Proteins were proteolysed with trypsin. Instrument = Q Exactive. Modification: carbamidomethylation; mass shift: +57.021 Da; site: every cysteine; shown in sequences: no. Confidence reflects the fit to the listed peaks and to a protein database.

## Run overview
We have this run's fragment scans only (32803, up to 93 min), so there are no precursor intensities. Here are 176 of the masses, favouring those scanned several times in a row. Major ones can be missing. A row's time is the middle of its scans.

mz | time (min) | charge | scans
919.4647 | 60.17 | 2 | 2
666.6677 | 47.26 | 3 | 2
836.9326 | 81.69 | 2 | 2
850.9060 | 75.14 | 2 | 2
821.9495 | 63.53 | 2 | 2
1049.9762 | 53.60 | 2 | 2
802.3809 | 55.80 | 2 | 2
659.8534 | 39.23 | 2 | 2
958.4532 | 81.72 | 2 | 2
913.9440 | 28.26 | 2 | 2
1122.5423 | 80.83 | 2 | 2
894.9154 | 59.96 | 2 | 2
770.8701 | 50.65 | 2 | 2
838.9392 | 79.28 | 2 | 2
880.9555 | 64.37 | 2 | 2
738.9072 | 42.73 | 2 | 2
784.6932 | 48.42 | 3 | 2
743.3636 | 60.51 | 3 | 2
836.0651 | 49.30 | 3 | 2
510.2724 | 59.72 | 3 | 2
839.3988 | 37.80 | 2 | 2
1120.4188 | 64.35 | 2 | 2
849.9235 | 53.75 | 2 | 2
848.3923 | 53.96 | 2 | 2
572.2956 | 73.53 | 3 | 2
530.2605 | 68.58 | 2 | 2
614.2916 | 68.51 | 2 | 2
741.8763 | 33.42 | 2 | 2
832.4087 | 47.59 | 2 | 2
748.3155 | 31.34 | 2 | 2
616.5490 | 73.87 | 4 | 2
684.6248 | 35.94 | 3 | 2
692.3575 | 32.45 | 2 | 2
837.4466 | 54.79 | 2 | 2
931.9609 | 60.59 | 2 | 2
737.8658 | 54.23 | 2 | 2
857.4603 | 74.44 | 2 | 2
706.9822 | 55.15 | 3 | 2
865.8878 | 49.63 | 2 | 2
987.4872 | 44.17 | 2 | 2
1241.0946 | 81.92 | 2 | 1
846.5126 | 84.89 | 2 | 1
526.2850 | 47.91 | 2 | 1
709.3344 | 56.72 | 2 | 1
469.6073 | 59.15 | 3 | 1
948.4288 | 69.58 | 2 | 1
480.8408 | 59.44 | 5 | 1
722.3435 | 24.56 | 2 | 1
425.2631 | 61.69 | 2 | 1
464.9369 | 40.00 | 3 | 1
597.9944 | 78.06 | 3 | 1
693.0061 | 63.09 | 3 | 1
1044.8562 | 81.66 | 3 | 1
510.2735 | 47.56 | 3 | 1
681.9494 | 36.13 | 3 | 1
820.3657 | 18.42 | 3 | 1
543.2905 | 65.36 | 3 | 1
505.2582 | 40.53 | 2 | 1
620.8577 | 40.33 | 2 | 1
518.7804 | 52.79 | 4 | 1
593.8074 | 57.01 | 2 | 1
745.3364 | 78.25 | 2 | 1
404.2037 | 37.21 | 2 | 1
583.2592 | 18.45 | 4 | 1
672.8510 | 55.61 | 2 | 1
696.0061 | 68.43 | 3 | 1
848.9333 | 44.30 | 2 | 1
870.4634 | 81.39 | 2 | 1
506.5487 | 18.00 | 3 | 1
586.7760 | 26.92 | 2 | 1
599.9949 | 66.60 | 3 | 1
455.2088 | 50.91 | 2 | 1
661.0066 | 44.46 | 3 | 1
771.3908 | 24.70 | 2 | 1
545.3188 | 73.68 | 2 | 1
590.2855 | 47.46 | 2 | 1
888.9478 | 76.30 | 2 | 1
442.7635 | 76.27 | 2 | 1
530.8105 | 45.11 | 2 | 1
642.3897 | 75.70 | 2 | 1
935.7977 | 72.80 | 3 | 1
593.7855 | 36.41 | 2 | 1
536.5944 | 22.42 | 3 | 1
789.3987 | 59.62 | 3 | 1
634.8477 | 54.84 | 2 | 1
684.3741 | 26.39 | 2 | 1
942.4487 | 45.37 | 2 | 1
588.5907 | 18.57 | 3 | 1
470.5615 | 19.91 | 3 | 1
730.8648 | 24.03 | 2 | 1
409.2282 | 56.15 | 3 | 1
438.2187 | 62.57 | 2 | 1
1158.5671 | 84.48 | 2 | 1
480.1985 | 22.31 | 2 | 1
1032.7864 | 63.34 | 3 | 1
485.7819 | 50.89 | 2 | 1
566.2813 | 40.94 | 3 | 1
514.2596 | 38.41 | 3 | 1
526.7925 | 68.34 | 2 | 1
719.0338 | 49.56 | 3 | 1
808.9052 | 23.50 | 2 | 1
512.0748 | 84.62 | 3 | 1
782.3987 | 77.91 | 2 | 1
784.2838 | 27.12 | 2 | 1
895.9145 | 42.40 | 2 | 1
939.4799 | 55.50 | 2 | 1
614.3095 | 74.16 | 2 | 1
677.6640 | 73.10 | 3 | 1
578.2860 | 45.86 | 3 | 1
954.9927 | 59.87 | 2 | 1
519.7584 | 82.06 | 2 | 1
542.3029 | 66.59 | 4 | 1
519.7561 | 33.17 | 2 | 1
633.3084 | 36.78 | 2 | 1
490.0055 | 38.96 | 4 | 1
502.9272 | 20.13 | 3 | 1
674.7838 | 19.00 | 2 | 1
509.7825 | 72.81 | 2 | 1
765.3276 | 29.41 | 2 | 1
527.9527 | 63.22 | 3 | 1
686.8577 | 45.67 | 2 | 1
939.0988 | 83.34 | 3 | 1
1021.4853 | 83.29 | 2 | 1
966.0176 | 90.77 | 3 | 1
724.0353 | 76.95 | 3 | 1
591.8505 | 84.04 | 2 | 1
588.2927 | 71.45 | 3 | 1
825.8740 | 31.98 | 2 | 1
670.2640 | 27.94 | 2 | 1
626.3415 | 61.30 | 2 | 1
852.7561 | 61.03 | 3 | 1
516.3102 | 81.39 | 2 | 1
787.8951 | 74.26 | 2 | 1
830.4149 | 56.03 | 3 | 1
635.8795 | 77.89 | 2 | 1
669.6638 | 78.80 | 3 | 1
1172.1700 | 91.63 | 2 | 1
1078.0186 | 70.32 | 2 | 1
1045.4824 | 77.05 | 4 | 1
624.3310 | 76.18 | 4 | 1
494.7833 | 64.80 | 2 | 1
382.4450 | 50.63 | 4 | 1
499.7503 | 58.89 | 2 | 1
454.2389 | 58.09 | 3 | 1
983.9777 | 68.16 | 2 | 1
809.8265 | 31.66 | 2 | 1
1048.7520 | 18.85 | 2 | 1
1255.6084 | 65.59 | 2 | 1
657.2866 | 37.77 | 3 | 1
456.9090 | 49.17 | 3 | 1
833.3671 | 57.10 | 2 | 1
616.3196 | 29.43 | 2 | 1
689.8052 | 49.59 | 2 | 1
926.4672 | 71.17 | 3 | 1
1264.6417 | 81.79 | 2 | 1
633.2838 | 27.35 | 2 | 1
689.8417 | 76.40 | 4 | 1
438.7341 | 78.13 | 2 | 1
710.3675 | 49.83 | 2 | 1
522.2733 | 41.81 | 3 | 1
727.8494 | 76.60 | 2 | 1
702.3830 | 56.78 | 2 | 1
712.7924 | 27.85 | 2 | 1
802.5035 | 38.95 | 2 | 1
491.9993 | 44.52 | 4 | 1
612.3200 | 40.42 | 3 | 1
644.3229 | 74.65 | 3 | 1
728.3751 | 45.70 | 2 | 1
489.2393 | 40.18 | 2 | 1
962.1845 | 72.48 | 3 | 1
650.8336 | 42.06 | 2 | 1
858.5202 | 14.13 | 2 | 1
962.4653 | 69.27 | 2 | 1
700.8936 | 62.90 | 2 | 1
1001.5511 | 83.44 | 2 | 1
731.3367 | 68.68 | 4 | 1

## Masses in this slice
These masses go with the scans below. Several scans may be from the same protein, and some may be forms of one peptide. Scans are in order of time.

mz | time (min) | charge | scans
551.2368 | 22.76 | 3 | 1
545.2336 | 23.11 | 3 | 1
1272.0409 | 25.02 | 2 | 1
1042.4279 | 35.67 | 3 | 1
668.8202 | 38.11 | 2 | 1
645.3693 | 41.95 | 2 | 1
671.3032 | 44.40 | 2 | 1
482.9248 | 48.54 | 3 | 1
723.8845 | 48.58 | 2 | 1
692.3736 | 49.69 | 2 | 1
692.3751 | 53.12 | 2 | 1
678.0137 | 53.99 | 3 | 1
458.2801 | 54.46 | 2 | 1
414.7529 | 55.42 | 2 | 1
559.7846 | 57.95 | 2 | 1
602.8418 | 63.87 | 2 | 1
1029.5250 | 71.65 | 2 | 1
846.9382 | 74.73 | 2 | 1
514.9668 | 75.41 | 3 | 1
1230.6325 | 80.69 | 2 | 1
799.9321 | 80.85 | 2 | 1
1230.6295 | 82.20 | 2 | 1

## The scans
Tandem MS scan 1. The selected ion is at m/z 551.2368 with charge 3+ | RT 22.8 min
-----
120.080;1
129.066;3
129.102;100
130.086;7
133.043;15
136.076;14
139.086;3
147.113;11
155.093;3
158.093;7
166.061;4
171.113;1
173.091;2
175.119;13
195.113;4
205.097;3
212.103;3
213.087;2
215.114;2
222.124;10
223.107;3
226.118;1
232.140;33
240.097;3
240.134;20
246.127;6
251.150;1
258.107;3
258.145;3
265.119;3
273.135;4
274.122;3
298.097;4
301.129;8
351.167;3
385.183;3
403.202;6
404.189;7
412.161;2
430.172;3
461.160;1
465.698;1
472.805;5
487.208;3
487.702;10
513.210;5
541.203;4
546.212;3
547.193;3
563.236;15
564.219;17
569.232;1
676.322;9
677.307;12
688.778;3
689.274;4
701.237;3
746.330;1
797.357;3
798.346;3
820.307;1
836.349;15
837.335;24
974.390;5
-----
Best match: EKQEYHCICGN[Deamidated]GR, 0.98
Fragment assignments:
ion	m/z
imm C(cam)	133.043
imm Y	136.076
y1-NH3	158.093
y1	175.119
y2-NH3	215.114
y2	232.140
b2-H2O	240.134
b2	258.145
y4	404.189
int EYH-H2O	412.161
int EYH	430.172
int YHC	461.160
y8++	487.702
y5-NH3	547.193
y5	564.219
y9++	569.232
y6	677.307
y11-H2O++	688.778
y11-NH3++	689.274
b6-H2O	797.357
b6-NH3	798.346
y7-NH3	820.307
y7	837.335
y8	974.390

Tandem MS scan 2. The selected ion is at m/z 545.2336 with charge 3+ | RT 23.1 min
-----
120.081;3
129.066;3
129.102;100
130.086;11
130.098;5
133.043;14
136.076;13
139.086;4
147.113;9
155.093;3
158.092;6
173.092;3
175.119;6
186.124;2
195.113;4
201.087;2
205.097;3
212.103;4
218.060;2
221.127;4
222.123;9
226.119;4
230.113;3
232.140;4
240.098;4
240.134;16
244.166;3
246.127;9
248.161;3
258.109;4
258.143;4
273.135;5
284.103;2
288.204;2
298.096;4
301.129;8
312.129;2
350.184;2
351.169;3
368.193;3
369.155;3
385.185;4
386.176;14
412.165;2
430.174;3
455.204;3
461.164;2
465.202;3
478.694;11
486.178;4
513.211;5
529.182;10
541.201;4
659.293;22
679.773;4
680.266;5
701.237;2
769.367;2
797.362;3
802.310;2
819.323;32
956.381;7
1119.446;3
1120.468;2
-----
Compared with scan 1, the neutral mass is about 18.01 Da lighter. Shared peaks include that scan's b2, y1 and y2. Shifted by that mass, divided by the ion's charge: that scan's y4 to 386.176, y6 to 659.293, y7 to 819.323, y8 to 956.381, y8++ to 478.694.
Best match: EKQEYHCICGN[Ammonia-loss]GR, 0.75
Fragment assignments:
ion	m/z
imm C(cam)	133.043
imm Y	136.076
y1-NH3	158.092
y1	175.119
y2	232.140
b2-H2O	240.134
b2	258.143
y3-NH3	312.129
b3-H2O	368.193
y4-NH3	369.155
y4	386.176
int EYH	430.174
y8++	478.694
y5-NH3	529.182
y6	659.293
y11-H2O++	679.773
y11-NH3++	680.266
b6-H2O	797.362
y7	819.323
y8	956.381
y9	1119.446

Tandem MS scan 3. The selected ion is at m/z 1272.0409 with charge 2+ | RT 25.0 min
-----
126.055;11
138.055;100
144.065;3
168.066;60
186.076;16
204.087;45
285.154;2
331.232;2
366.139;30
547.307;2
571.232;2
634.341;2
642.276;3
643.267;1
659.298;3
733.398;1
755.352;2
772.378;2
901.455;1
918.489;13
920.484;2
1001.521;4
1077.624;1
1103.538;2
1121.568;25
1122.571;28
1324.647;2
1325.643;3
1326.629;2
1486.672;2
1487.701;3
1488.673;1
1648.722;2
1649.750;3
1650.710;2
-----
Best match: AN[Glycan:HexNAc4Hex5]VSSEALK picked at isotope +2, 0.90
Fragment assignments:
ion	m/z
HexNAc fragment oxonium	138.055
HexNAc fragment oxonium	144.065
HexNAc-2H2O oxonium	168.066
HexNAc-H2O oxonium	186.076
HexNAc oxonium	204.087
b3	285.154
y3	331.232
HexHexNAc oxonium	366.139
y5	547.307
b6-NH3	571.232
y6	634.341
b7-NH3	642.276
b7	659.298
y7	733.398
b8-NH3	755.352
b8	772.378
Y0	918.489
Y1	1121.568
Y1 13C	1122.571
Y2	1324.647
Y2 13C	1325.643
Y3	1486.672
Y4	1648.722

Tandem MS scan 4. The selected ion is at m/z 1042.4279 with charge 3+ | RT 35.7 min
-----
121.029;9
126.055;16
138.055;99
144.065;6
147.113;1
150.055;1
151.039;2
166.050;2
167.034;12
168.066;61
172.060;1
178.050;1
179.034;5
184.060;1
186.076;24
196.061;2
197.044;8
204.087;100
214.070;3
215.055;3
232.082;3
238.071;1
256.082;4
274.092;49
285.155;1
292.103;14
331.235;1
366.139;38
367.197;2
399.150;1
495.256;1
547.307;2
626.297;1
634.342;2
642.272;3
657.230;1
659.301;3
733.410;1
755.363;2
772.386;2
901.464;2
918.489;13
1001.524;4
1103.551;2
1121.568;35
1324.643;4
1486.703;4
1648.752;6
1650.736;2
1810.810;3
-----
Best match: AN[Glycan:HexNAc4Hex5NeuAc2]VSSEALK picked at isotope +2, 0.90
Fragment assignments:
ion	m/z
HexNAc fragment oxonium	138.055
HexNAc fragment oxonium	144.065
y1	147.113
HexNAc-2H2O oxonium	168.066
HexNAc-H2O oxonium	186.076
HexNAc oxonium	204.087
NeuAc-H2O oxonium	274.092
b3	285.155
NeuAc oxonium	292.103
y3	331.235
HexHexNAc oxonium	366.139
y5	547.307
y6	634.342
b7-NH3	642.272
HexHexNAcNeuAc oxonium	657.230
b7	659.301
y7	733.410
b8-NH3	755.363
b8	772.386
Y0	918.489
Y1	1121.568
Y2	1324.643
Y3	1486.703
Y4	1648.752
Y5	1810.810

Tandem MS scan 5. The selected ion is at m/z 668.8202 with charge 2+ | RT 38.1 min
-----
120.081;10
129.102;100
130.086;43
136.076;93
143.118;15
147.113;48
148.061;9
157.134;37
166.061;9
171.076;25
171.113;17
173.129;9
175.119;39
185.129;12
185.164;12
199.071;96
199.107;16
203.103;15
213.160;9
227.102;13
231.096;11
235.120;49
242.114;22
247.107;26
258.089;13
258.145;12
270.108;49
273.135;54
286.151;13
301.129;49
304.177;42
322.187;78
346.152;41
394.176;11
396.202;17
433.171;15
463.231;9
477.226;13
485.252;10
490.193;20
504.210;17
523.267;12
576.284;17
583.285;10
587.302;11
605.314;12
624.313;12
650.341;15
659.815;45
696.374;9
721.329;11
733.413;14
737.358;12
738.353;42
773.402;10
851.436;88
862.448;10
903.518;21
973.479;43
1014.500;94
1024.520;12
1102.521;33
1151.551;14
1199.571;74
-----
Best match: HPEAERLPCVE, 0.99
Fragment assignments:
ion	m/z
y1	148.061
b2	235.120
b3-H2O	346.152
y4	504.210
p-H2O++	659.815
y6	773.402
y8	973.479
y9	1102.521
y10	1199.571

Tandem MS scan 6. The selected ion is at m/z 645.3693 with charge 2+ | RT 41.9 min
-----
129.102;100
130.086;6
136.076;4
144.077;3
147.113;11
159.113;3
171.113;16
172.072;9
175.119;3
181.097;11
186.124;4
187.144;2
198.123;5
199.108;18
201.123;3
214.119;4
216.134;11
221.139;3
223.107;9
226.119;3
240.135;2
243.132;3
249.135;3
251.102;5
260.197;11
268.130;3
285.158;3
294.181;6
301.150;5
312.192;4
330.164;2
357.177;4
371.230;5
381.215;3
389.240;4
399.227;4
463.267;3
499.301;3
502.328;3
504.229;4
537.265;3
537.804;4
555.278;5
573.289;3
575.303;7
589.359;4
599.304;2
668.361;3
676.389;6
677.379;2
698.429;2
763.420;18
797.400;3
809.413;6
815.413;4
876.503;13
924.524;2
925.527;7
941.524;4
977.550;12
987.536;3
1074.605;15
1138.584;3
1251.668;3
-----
Best match: SKPTISSSIELK, 0.99
Fragment assignments:
ion	m/z
y1-H2O	129.102
y1-NH3	130.086
y1	147.113
b2-H2O	198.123
b2-NH3	199.108
b2	216.134
y2	260.197
int PTI-H2O	294.181
int PTI	312.192
int SIE	330.164
y3-H2O	371.230
y3	389.240
int PTIS	399.227
y4	502.328
y10++	537.804
int PTISSS	573.289
y5	589.359
y6	676.389
y7	763.420
y8	876.503
y9	977.550
y10	1074.605

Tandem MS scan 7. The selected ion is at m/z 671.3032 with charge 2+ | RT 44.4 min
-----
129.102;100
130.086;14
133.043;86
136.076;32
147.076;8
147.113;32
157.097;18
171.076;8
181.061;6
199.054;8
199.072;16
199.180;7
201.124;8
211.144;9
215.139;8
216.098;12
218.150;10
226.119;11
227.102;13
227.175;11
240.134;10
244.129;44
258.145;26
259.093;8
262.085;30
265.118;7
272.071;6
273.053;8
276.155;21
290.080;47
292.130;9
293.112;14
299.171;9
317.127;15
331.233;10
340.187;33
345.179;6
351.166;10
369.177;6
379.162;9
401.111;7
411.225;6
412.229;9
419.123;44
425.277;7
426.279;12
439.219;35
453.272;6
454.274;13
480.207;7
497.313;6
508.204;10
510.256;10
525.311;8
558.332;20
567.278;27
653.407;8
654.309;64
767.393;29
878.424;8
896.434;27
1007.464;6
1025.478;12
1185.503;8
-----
Best match: GVCEEISGAYEK, 0.99
Fragment assignments:
ion	m/z
a2	129.102
y1-NH3	130.086
imm C(cam)	133.043
imm Y	136.076
y1	147.113
b2	157.097
int IS	201.124
int SGA	216.098
y2-H2O	258.145
int EE	259.093
int CE-CO	262.085
int YE-CO	265.118
int CE-H2O	272.071
y2	276.155
int CE	290.080
int GAY	292.130
int YE	293.112
b3	317.127
int SGAY	379.162
int CEE-H2O	401.111
int CEE	419.123
y3	439.219
y4	510.256
y5	567.278
y6	654.309
y7	767.393
y8-H2O	878.424
y8	896.434
y9-H2O	1007.464
y9	1025.478
y10	1185.503

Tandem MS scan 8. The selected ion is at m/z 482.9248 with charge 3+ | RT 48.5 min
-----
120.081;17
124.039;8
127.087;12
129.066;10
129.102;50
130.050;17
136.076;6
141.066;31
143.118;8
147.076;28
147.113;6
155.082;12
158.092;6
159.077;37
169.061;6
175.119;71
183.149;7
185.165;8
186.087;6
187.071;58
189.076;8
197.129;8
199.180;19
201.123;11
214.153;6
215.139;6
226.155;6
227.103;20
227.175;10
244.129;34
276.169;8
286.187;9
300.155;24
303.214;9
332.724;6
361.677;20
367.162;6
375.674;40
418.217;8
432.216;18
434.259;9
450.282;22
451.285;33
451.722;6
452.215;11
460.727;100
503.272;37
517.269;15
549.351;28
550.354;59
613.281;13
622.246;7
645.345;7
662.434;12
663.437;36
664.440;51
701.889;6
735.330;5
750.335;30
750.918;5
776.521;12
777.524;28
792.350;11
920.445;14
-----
Best match: KPEEEHLGILGPQ, 0.99
Fragment assignments:
ion	m/z
y1-H2O	129.066
y1-NH3	130.050
y1	147.076
b2	226.155
y2-NH3	227.103
y2	244.129
b6-NH3++	367.162
b6++	375.674
b7++	432.216
b8-H2O++	451.722
b8-NH3++	452.215
b8++	460.727
b9++	517.269
b5	613.281
int PEEEH	622.246
int PEEEHL	735.330
b6	750.335
b8	920.445

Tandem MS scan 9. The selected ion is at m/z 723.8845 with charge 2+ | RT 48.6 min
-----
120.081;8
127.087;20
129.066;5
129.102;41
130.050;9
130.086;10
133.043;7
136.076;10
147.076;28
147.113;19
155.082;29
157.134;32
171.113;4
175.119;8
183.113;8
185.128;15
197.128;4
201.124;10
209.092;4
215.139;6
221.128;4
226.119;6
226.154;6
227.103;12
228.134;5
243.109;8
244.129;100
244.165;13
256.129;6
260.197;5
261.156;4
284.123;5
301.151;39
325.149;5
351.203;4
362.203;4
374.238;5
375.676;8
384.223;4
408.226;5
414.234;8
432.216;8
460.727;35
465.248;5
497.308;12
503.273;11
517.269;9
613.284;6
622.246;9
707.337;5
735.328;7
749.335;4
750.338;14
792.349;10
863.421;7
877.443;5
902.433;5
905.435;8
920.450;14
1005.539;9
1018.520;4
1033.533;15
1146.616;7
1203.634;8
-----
Same neutral mass as scan 8, at another charge and at about the same time. Shared peaks include that scan's b6, b6++, b7++, b8, b8++, b9++, y1 and y2.
Best match: KPEEEHLGILGPQ, 0.99
Fragment assignments:
ion	m/z
int GP-CO	127.087
y1-H2O	129.066
y1-NH3	130.050
y1	147.076
int GP	155.082
int LG	171.113
y2-H2O	226.119
b2	226.154
y2-NH3	227.103
y2	244.129
y3-NH3	284.123
y3	301.151
b6++	375.676
y4	414.234
b7++	432.216
b8++	460.727
b9++	517.269
b5	613.284
int PEEEH	622.246
int PEEEHL	735.328
b6	750.338
b7	863.421
b8-H2O	902.433
b8	920.450
a9	1005.539
b9	1033.533
b10	1146.616
b11	1203.634

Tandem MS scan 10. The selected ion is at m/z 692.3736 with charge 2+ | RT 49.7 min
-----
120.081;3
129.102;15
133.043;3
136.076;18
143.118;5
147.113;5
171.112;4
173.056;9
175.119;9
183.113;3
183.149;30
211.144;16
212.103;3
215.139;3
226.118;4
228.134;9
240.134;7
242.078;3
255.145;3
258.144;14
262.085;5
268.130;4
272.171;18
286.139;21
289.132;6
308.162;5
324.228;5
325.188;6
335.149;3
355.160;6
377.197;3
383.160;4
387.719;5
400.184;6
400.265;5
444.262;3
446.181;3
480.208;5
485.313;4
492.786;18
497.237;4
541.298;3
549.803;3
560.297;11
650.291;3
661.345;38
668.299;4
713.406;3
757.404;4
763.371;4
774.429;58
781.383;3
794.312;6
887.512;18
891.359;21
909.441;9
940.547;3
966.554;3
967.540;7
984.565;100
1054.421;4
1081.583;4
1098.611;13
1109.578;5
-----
Best match: N[Deamidated]GLNPILTCKPR, 0.98
Fragment assignments:
ion	m/z
imm C(cam)	133.043
int GL-CO	143.118
int GL	171.112
b2	173.056
y1	175.119
int PI-CO	183.149
int PI	211.144
int NP	212.103
int LT	215.139
int LN	228.134
y2-NH3	255.145
a3	258.144
int TC	262.085
b3-H2O	268.130
y2	272.171
b3	286.139
int CK	289.132
int PIL	324.228
int LNP	325.188
b4-NH3	383.160
y6++	387.719
b4	400.184
y3	400.265
y7++	444.262
b5-NH3	480.208
y8++	492.786
b5	497.237
y9-NH3++	541.298
y9++	549.803
y4	560.297
y5	661.345
y6-NH3	757.404
y6	774.429
y7	887.512
y8-H2O	966.554
y8-NH3	967.540
y8	984.565
y9-NH3	1081.583
y9	1098.611

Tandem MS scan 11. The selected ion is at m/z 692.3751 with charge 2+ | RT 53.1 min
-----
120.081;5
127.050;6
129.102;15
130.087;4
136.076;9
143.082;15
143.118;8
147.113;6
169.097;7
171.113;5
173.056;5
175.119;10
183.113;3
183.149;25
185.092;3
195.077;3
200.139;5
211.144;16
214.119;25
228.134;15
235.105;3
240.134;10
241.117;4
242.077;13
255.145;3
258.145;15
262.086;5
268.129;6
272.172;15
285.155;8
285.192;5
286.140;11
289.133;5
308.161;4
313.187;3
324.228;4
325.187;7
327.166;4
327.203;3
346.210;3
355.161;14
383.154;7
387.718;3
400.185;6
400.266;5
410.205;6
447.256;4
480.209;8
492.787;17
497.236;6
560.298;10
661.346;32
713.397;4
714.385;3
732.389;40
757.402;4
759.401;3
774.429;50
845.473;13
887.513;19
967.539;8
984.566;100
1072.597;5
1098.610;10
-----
The same precursor as scan 10, but 3 min later. Recurring here: that scan's y4, y5, y6, y6++, y7, y8, y8++ and y9.
Best match: N[Deamidated]GLNPILTCKPR, 0.95
Fragment assignments:
ion	m/z
int GL-CO	143.118
int GL	171.113
b2	173.056
y1	175.119
int PI-CO	183.149
int LN-CO	200.139
int PI	211.144
int LN	228.134
y2-NH3	255.145
a3	258.145
int TC	262.086
b3-H2O	268.129
y2	272.172
int GLN	285.155
b3	286.140
int CK	289.133
int PIL	324.228
int LNP	325.187
b4-NH3	383.154
y6++	387.718
b4	400.185
y3	400.266
b5-NH3	480.209
y8++	492.787
b5	497.236
y4	560.298
y5	661.346
int PILTCK	713.397
y6-NH3	757.402
y6	774.429
y7	887.513
y8-NH3	967.539
y8	984.566
y9	1098.610

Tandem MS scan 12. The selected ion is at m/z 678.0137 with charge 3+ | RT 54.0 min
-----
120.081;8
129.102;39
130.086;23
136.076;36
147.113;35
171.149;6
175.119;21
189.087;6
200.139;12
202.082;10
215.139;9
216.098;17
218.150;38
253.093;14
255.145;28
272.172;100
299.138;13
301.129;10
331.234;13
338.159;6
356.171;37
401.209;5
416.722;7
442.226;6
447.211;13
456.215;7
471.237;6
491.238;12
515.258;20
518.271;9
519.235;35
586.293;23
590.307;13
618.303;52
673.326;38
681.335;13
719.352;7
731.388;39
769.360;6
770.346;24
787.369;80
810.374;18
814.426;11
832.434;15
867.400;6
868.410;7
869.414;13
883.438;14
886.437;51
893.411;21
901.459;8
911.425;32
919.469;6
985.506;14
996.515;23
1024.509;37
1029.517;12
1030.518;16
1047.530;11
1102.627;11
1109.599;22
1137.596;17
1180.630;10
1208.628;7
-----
Best match: FAHYVITSQVVNSANEPR, 0.99
Fragment assignments:
ion	m/z
imm F	120.081
imm Y	136.076
y1	175.119
int TS	189.087
int NS	202.082
int IT	215.139
int SQ	216.098
y2-NH3	255.145
y2	272.172
int HY	301.129
b3-H2O	338.159
b3	356.171
y3	401.209
b7++	416.722
int AHYV	471.237
a4	491.238
y4	515.258
b4	519.235
y5	586.293
a5	590.307
b5	618.303
y6	673.326
b6	731.388
y7-H2O	769.360
y7-NH3	770.346
y7	787.369
b7-H2O	814.426
b7	832.434
y8-NH3	869.414
y8	886.437
b8-H2O	901.459
b8	919.469
y9	985.506
b9-H2O	1029.517
b9	1047.530
Probably co-isolated: RTPYYETLLAK (2+, m/z 677.87): y1 147.113, y2 218.150, y3 331.234, b4 518.271, b5 681.335, b6 810.374, b7 911.425, b8 1024.509, b9 1137.596, b10 1208.628

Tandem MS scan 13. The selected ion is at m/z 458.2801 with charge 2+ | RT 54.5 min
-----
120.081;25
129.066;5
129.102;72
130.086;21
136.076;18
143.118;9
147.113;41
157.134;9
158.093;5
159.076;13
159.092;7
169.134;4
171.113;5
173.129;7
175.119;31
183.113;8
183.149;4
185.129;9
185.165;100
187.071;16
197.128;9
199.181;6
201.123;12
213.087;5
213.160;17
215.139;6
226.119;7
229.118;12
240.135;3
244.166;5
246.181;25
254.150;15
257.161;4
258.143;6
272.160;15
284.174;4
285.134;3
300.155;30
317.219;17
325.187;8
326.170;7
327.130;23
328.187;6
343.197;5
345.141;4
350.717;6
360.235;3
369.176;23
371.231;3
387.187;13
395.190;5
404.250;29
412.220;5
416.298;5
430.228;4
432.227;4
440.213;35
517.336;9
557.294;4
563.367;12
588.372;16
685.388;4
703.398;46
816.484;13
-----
Best match: VLDALSAVK, 0.99
Fragment assignments:
ion	m/z
y1-H2O	129.102
y1-NH3	130.086
y1	147.113
a2	185.165
b2	213.160
int SAV-H2O	240.135
y2	246.181
int ALS-H2O	254.150
int SAV	258.143
int ALS	272.160
int LDA	300.155
y3	317.219
b3	328.187
y7-H2O++	343.197
int LSAV	371.231
int DALS	387.187
y4	404.250
y5	517.336
y6	588.372
y7-H2O	685.388
y7	703.398
y8	816.484

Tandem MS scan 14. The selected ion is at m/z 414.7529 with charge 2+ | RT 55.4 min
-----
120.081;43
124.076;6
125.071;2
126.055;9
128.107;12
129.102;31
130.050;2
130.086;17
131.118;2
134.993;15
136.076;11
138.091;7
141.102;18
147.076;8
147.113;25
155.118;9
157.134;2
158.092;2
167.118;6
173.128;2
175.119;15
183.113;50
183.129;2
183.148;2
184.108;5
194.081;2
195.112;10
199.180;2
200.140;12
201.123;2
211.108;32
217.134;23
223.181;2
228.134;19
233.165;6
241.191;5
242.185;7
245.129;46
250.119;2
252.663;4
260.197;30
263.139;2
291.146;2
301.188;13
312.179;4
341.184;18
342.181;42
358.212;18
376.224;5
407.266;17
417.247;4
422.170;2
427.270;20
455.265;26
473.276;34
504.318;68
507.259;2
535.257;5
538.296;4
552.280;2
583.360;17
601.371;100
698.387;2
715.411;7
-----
Best match: INPPFLK, 0.99
Fragment assignments:
ion	m/z
imm F	120.081
y1-H2O	129.102
y1-NH3	130.086
y1	147.113
int PP-CO	167.118
int PP	195.112
a2	200.140
b2-NH3	211.108
int PF-CO	217.134
b2	228.134
y2-H2O	242.185
int PF	245.129
y4++	252.663
y2	260.197
y5++	301.188
int PPF	342.181
y6++	358.212
y3	407.266
int PPFL	455.265
y4	504.318
b5-NH3	552.280
y5	601.371
y6-NH3	698.387
y6	715.411

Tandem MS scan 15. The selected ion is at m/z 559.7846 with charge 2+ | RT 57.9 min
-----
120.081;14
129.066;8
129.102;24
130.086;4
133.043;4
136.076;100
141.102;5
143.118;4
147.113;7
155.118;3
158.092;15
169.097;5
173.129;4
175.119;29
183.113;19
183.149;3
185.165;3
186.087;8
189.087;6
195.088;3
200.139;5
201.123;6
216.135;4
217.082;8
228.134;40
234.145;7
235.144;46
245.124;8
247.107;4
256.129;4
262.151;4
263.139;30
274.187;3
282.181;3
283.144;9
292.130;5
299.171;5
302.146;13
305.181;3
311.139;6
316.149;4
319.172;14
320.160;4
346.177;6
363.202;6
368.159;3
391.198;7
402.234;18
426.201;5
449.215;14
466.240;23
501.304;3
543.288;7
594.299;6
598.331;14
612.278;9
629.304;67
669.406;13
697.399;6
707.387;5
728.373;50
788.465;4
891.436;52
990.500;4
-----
Best match: GAVYVYFGSR, 0.99
Fragment assignments:
ion	m/z
imm F	120.081
b2	129.066
imm Y	136.076
y1-NH3	158.092
y1	175.119
a3	200.139
b3	228.134
int VY-CO	235.144
y2-NH3	245.124
y2	262.151
int VY	263.139
int YF-CO	283.144
int FGS	292.130
y3-NH3	302.146
int YF	311.139
y3	319.172
a4	363.202
int YFG	368.159
b4	391.198
int YVY	426.201
y4-NH3	449.215
y4	466.240
y5-NH3	612.278
y5	629.304
y6	728.373
y7	891.436
y8	990.500
Probably co-isolated: VRDLNVYSDIVPASK (3+, m/z 559.31): y1 147.113, y2 234.145, y3 305.181, y4 402.234, y5 501.304, b5 598.331, b6 697.399

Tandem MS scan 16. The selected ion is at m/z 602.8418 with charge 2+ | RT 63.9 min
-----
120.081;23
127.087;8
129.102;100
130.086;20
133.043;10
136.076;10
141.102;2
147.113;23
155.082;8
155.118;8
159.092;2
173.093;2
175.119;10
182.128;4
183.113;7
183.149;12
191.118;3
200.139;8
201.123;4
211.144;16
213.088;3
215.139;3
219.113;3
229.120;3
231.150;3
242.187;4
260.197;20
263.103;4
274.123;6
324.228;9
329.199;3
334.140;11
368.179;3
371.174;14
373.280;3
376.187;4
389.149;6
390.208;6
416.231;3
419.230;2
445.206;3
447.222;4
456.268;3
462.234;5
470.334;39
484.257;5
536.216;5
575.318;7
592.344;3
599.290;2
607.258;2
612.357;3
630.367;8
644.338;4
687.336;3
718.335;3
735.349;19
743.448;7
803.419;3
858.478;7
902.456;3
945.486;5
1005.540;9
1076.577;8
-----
Best match: KAFDLCPLLK, 0.99
Fragment assignments:
ion	m/z
imm F	120.081
y1-H2O	129.102
y1-NH3	130.086
imm C(cam)	133.043
y1	147.113
b2-H2O	182.128
b2-NH3	183.113
int PL-CO	183.149
int AF-CO	191.118
b2	200.139
int DL-CO	201.123
int PL	211.144
int AF	219.113
int DL	229.120
y2-H2O	242.187
y2	260.197
int FD	263.103
int LC	274.123
int PLL	324.228
b3-H2O	329.199
int AFD	334.140
b6++	368.179
int LCP	371.174
y3	373.280
int FDL	376.187
int DLC	389.149
b4-NH3	445.206
int AFDL	447.222
b4	462.234
y4	470.334
int LCPL	484.257
int FDLC	536.216
b5	575.318
y5	630.367
b6	735.349
y6	743.448
y7	858.478
b8	945.486
y8	1005.540
y9	1076.577

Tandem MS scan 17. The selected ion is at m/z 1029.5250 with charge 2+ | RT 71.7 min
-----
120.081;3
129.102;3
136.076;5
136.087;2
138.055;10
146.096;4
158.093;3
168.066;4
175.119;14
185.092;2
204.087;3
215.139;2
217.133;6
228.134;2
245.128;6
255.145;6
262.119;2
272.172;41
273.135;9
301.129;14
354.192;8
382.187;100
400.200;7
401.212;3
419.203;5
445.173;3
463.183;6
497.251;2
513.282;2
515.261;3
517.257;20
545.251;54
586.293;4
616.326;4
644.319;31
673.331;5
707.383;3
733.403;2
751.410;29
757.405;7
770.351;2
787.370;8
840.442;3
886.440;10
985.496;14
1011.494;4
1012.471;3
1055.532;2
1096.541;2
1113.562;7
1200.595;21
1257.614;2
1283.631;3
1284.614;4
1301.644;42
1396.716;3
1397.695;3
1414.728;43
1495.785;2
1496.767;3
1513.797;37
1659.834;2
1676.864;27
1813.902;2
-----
Relative to scan 12, this peptide measures about 26.02 Da heavier. Shared peaks include that scan's y2, y3, y4, y5, y6, y7, y8 and y9. Shifted by that mass: scan 12's b3 to 382.187, b4 to 545.251, b5 to 644.319, b6 to 757.405.
Best match: [Delta:H(2)C(2)]-FAHYVITSQVVNSANEPR, 0.90
Fragment assignments:
ion	m/z
imm F	120.081
imm Y	136.076
a1	146.096
y1-NH3	158.093
y1	175.119
int IT	215.139
a2	217.133
int QV	228.134
b2	245.128
y2-NH3	255.145
y2	272.172
int HY-CO	273.135
int HY	301.129
a3	354.192
b3	382.187
int HYV	400.200
y3	401.212
y4-H2O	497.251
int HYVI	513.282
y4	515.261
a4	517.257
b4	545.251
y5	586.293
a5	616.326
b5	644.319
y6	673.331
b6	757.405
y7-NH3	770.351
y7	787.370
b7-H2O	840.442
y8	886.440
y9	985.496
b9-H2O	1055.532
y10-NH3	1096.541
y10	1113.562
y11	1200.595
y12-H2O	1283.631
y12-NH3	1284.614
y12	1301.644
y13-H2O	1396.716
y13-NH3	1397.695
y13	1414.728
y14-H2O	1495.785
y14-NH3	1496.767
y14	1513.797
y15-NH3	1659.834
y15	1676.864
y16	1813.902

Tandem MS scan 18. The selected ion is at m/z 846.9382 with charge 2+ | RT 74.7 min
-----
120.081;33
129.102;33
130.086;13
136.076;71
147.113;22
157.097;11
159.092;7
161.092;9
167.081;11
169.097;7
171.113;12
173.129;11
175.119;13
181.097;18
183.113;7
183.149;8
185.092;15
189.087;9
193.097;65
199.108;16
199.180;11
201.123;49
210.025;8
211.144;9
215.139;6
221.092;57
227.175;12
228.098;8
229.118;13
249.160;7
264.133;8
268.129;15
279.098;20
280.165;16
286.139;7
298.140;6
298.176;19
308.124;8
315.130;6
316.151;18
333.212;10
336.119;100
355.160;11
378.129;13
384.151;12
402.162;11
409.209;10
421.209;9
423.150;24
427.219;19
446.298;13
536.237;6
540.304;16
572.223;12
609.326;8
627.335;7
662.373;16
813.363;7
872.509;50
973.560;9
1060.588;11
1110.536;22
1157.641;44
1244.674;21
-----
Best match: GYDISPSTPLSELSVK, 0.99
Fragment assignments:
ion	m/z
y1-H2O	129.102
y1-NH3	130.086
imm Y	136.076
y1	147.113
int SP-CO	157.097
int ST-CO	161.092
int SP-H2O	167.081
int TP-CO	171.113
int IS-CO	173.129
int TP-H2O	181.097
int IS-H2O	183.113
int PL-CO	183.149
int SP	185.092
int ST	189.087
a2	193.097
int TP	199.108
int IS	201.123
int PL	211.144
b2	221.092
int DI	229.118
int PST-H2O	268.129
int YD	279.098
int ISP-H2O	280.165
int PST	286.139
int DIS-H2O	298.140
int ISP	298.176
a3	308.124
int DIS	316.151
y3	333.212
b3	336.119
int PLSE	427.219
y4	446.298
b5	536.237
int PLSEL	540.304
int PLSELS	627.335
y6	662.373
y8	872.509
y9	973.560
y10	1060.588
y11	1157.641
y12	1244.674

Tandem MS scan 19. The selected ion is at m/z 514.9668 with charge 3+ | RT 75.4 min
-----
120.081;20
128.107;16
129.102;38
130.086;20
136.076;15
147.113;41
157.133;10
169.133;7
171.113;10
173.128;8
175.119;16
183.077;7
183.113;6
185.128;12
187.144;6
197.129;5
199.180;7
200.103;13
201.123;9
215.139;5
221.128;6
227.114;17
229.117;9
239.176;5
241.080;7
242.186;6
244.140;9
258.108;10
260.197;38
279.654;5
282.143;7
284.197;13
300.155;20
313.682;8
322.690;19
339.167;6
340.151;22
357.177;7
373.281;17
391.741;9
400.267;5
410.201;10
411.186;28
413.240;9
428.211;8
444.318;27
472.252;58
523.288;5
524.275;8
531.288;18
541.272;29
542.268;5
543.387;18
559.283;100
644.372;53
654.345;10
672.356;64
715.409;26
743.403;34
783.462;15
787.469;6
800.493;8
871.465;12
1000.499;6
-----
Best match: SRLDSLAQEVALLK, 0.99
Fragment assignments:
ion	m/z
y1-H2O	129.102
y1-NH3	130.086
y1	147.113
int LA-CO	157.133
int VA	171.113
int SL-CO	173.128
int SL-H2O	183.113
int LA	185.128
y3++	187.144
int AQ	200.103
int SL	201.123
b2-NH3	227.114
int LD	229.117
y2-H2O	242.186
b2	244.140
int QE	258.108
y2	260.197
int EVA-H2O	282.143
int VAL	284.197
int EVA	300.155
int QEV-H2O	339.167
int QEV	357.177
y3	373.281
y7-H2O++	391.741
int EVAL	413.240
int AQEV	428.211
y4	444.318
b4	472.252
a5	531.288
b5-H2O	541.272
y5	543.387
b5	559.283
a7	715.409
b7	743.403
y7-NH3	783.462
y7	800.493
b8	871.465
b9	1000.499

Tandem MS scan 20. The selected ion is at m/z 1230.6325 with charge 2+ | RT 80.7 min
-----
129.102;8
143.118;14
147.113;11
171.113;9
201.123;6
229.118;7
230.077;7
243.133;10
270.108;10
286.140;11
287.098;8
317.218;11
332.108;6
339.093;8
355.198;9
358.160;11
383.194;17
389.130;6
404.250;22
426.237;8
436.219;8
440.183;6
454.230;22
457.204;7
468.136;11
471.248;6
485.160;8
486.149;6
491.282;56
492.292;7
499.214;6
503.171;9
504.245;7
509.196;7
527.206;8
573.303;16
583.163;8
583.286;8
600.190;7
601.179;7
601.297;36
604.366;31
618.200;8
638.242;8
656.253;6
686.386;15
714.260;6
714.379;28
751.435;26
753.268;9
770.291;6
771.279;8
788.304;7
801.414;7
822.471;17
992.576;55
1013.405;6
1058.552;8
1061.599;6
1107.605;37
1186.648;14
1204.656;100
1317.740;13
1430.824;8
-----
Best match: GIDNGSEDLEILPN[Deamidated]GLAFISSGLK, 0.99
Fragment assignments:
ion	m/z
y1-H2O	129.102
a2	143.118
y1	147.113
b2	171.113
int IS	201.123
int ID	229.118
int DN	230.077
int LE	243.133
int PN[Deamidated]G	270.108
b3	286.140
int DNG	287.098
y3	317.218
int SED	332.108
int EDL	358.160
int LPN[Deamidated]G	383.194
int GSED	389.130
y4	404.250
int PN[Deamidated]GLA	454.230
b5	457.204
int DLEI	471.248
y5	491.282
b6-NH3	527.206
int PN[Deamidated]GLAF	601.297
y6	604.366
b7-NH3	656.253
y7	751.435
b8-H2O	770.291
b8-NH3	771.279
b8	788.304
y8	822.471
y10	992.576
b10-NH3	1013.405
y11	1107.605
y12-H2O	1186.648
y12	1204.656
y13	1317.740
y14	1430.824

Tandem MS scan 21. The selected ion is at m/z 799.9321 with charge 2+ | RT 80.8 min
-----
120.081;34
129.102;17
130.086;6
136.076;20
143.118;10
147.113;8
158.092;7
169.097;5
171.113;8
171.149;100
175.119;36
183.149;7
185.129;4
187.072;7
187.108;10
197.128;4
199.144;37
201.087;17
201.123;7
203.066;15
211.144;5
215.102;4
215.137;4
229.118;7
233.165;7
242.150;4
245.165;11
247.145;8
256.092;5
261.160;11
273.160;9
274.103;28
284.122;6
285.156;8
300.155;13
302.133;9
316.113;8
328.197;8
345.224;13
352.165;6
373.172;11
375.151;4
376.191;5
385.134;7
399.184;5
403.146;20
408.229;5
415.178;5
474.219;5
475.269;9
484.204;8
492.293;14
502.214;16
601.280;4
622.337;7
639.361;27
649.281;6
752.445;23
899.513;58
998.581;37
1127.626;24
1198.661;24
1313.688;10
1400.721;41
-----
Best match: VVSDAEVFIFFGIR, 0.99
Fragment assignments:
ion	m/z
imm F	120.081
int GI-CO	143.118
y1-NH3	158.092
int VS-H2O	169.097
int GI	171.113
a2	171.149
y1	175.119
int DA	187.072
int VS	187.108
b2	199.144
int AE	201.087
int EV-CO	201.123
int SD	203.066
int EV	229.118
int FI-CO	233.165
int VF	247.145
int SDA-H2O	256.092
int FI	261.160
int SDA	274.103
int VSD-H2O	284.122
int AEV	300.155
int VSD	302.133
int DAE	316.113
y3-NH3	328.197
y3	345.224
int FFG	352.165
int VSDA	373.172
int SDAE	403.146
int FIF	408.229
y4-NH3	475.269
y4	492.293
b6	601.280
y5-NH3	622.337
y5	639.361
y6	752.445
y7	899.513
y8	998.581
y9	1127.626
y10	1198.661
y11	1313.688
y12	1400.721

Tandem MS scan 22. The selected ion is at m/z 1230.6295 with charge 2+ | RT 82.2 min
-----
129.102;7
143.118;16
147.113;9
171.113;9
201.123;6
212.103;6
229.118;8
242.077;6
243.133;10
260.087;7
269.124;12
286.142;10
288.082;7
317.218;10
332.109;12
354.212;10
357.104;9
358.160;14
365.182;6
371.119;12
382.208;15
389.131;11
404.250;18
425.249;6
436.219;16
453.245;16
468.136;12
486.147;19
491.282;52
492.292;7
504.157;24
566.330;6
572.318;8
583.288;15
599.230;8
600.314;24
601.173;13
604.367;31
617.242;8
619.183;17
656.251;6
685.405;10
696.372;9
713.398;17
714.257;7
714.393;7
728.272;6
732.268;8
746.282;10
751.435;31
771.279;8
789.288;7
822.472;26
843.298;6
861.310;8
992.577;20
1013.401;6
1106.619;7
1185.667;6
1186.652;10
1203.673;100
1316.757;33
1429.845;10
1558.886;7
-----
The same precursor as scan 20, but 2 min later. A modification may sit on another residue here, which would move the fragments between the two sites. Recurring here: scan 20's y1, y3, y4, y5, y6, y7, y8 and y10.
Best match: GIDN[Deamidated]GSEDLEILPNGLAFISSGLK, 0.90
Fragment assignments:
ion	m/z
y1-H2O	129.102
a2	143.118
y1	147.113
b2	171.113
int IS	201.123
int PN	212.103
int ID	229.118
int N[Deamidated]GS-H2O	242.077
int LE	243.133
int N[Deamidated]GS	260.087
int PNG	269.124
b3	286.142
int DN[Deamidated]G	288.082
y3	317.218
int SED	332.109
int EDL	358.160
int LPNG	382.208
int N[Deamidated]GSE	389.131
y4	404.250
int PNGLA	453.245
y5	491.282
int PNGLAF	600.314
y6	604.367
b7-H2O	656.251
y7	751.435
b8-H2O	771.279
b8	789.288
y8	822.472
y10	992.577
b10-H2O	1013.401
y11	1106.619
y12-H2O	1185.667
y12-NH3	1186.652
y12	1203.673
y13	1316.757
y14	1429.845
y15	1558.886

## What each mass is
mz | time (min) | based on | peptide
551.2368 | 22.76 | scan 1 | EKQEYHCICGN[Deamidated]GR
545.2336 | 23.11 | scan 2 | EKQEYHCICGN[Ammonia-loss]GR (uncertain)
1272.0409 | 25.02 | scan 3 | AN[Glycan:HexNAc4Hex5]VSSEALK picked at isotope +2
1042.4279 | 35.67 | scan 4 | AN[Glycan:HexNAc4Hex5NeuAc2]VSSEALK picked at isotope +2
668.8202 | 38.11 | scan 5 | HPEAERLPCVE
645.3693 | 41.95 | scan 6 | SKPTISSSIELK
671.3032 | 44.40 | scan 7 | GVCEEISGAYEK
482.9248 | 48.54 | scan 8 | KPEEEHLGILGPQ
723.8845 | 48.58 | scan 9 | KPEEEHLGILGPQ
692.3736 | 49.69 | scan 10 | N[Deamidated]GLNPILTCKPR
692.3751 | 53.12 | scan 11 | N[Deamidated]GLNPILTCKPR
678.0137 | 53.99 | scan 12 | FAHYVITSQVVNSANEPR
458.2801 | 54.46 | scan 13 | VLDALSAVK
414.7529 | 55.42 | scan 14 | INPPFLK
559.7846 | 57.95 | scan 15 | GAVYVYFGSR
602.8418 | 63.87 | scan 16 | KAFDLCPLLK
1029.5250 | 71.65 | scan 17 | [Delta:H(2)C(2)]-FAHYVITSQVVNSANEPR
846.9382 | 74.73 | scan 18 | GYDISPSTPLSELSVK
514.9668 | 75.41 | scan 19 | SRLDSLAQEVALLK
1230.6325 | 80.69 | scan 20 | GIDNGSEDLEILPN[Deamidated]GLAFISSGLK
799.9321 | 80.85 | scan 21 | VVSDAEVFIFFGIR
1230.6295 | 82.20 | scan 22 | GIDN[Deamidated]GSEDLEILPNGLAFISSGLK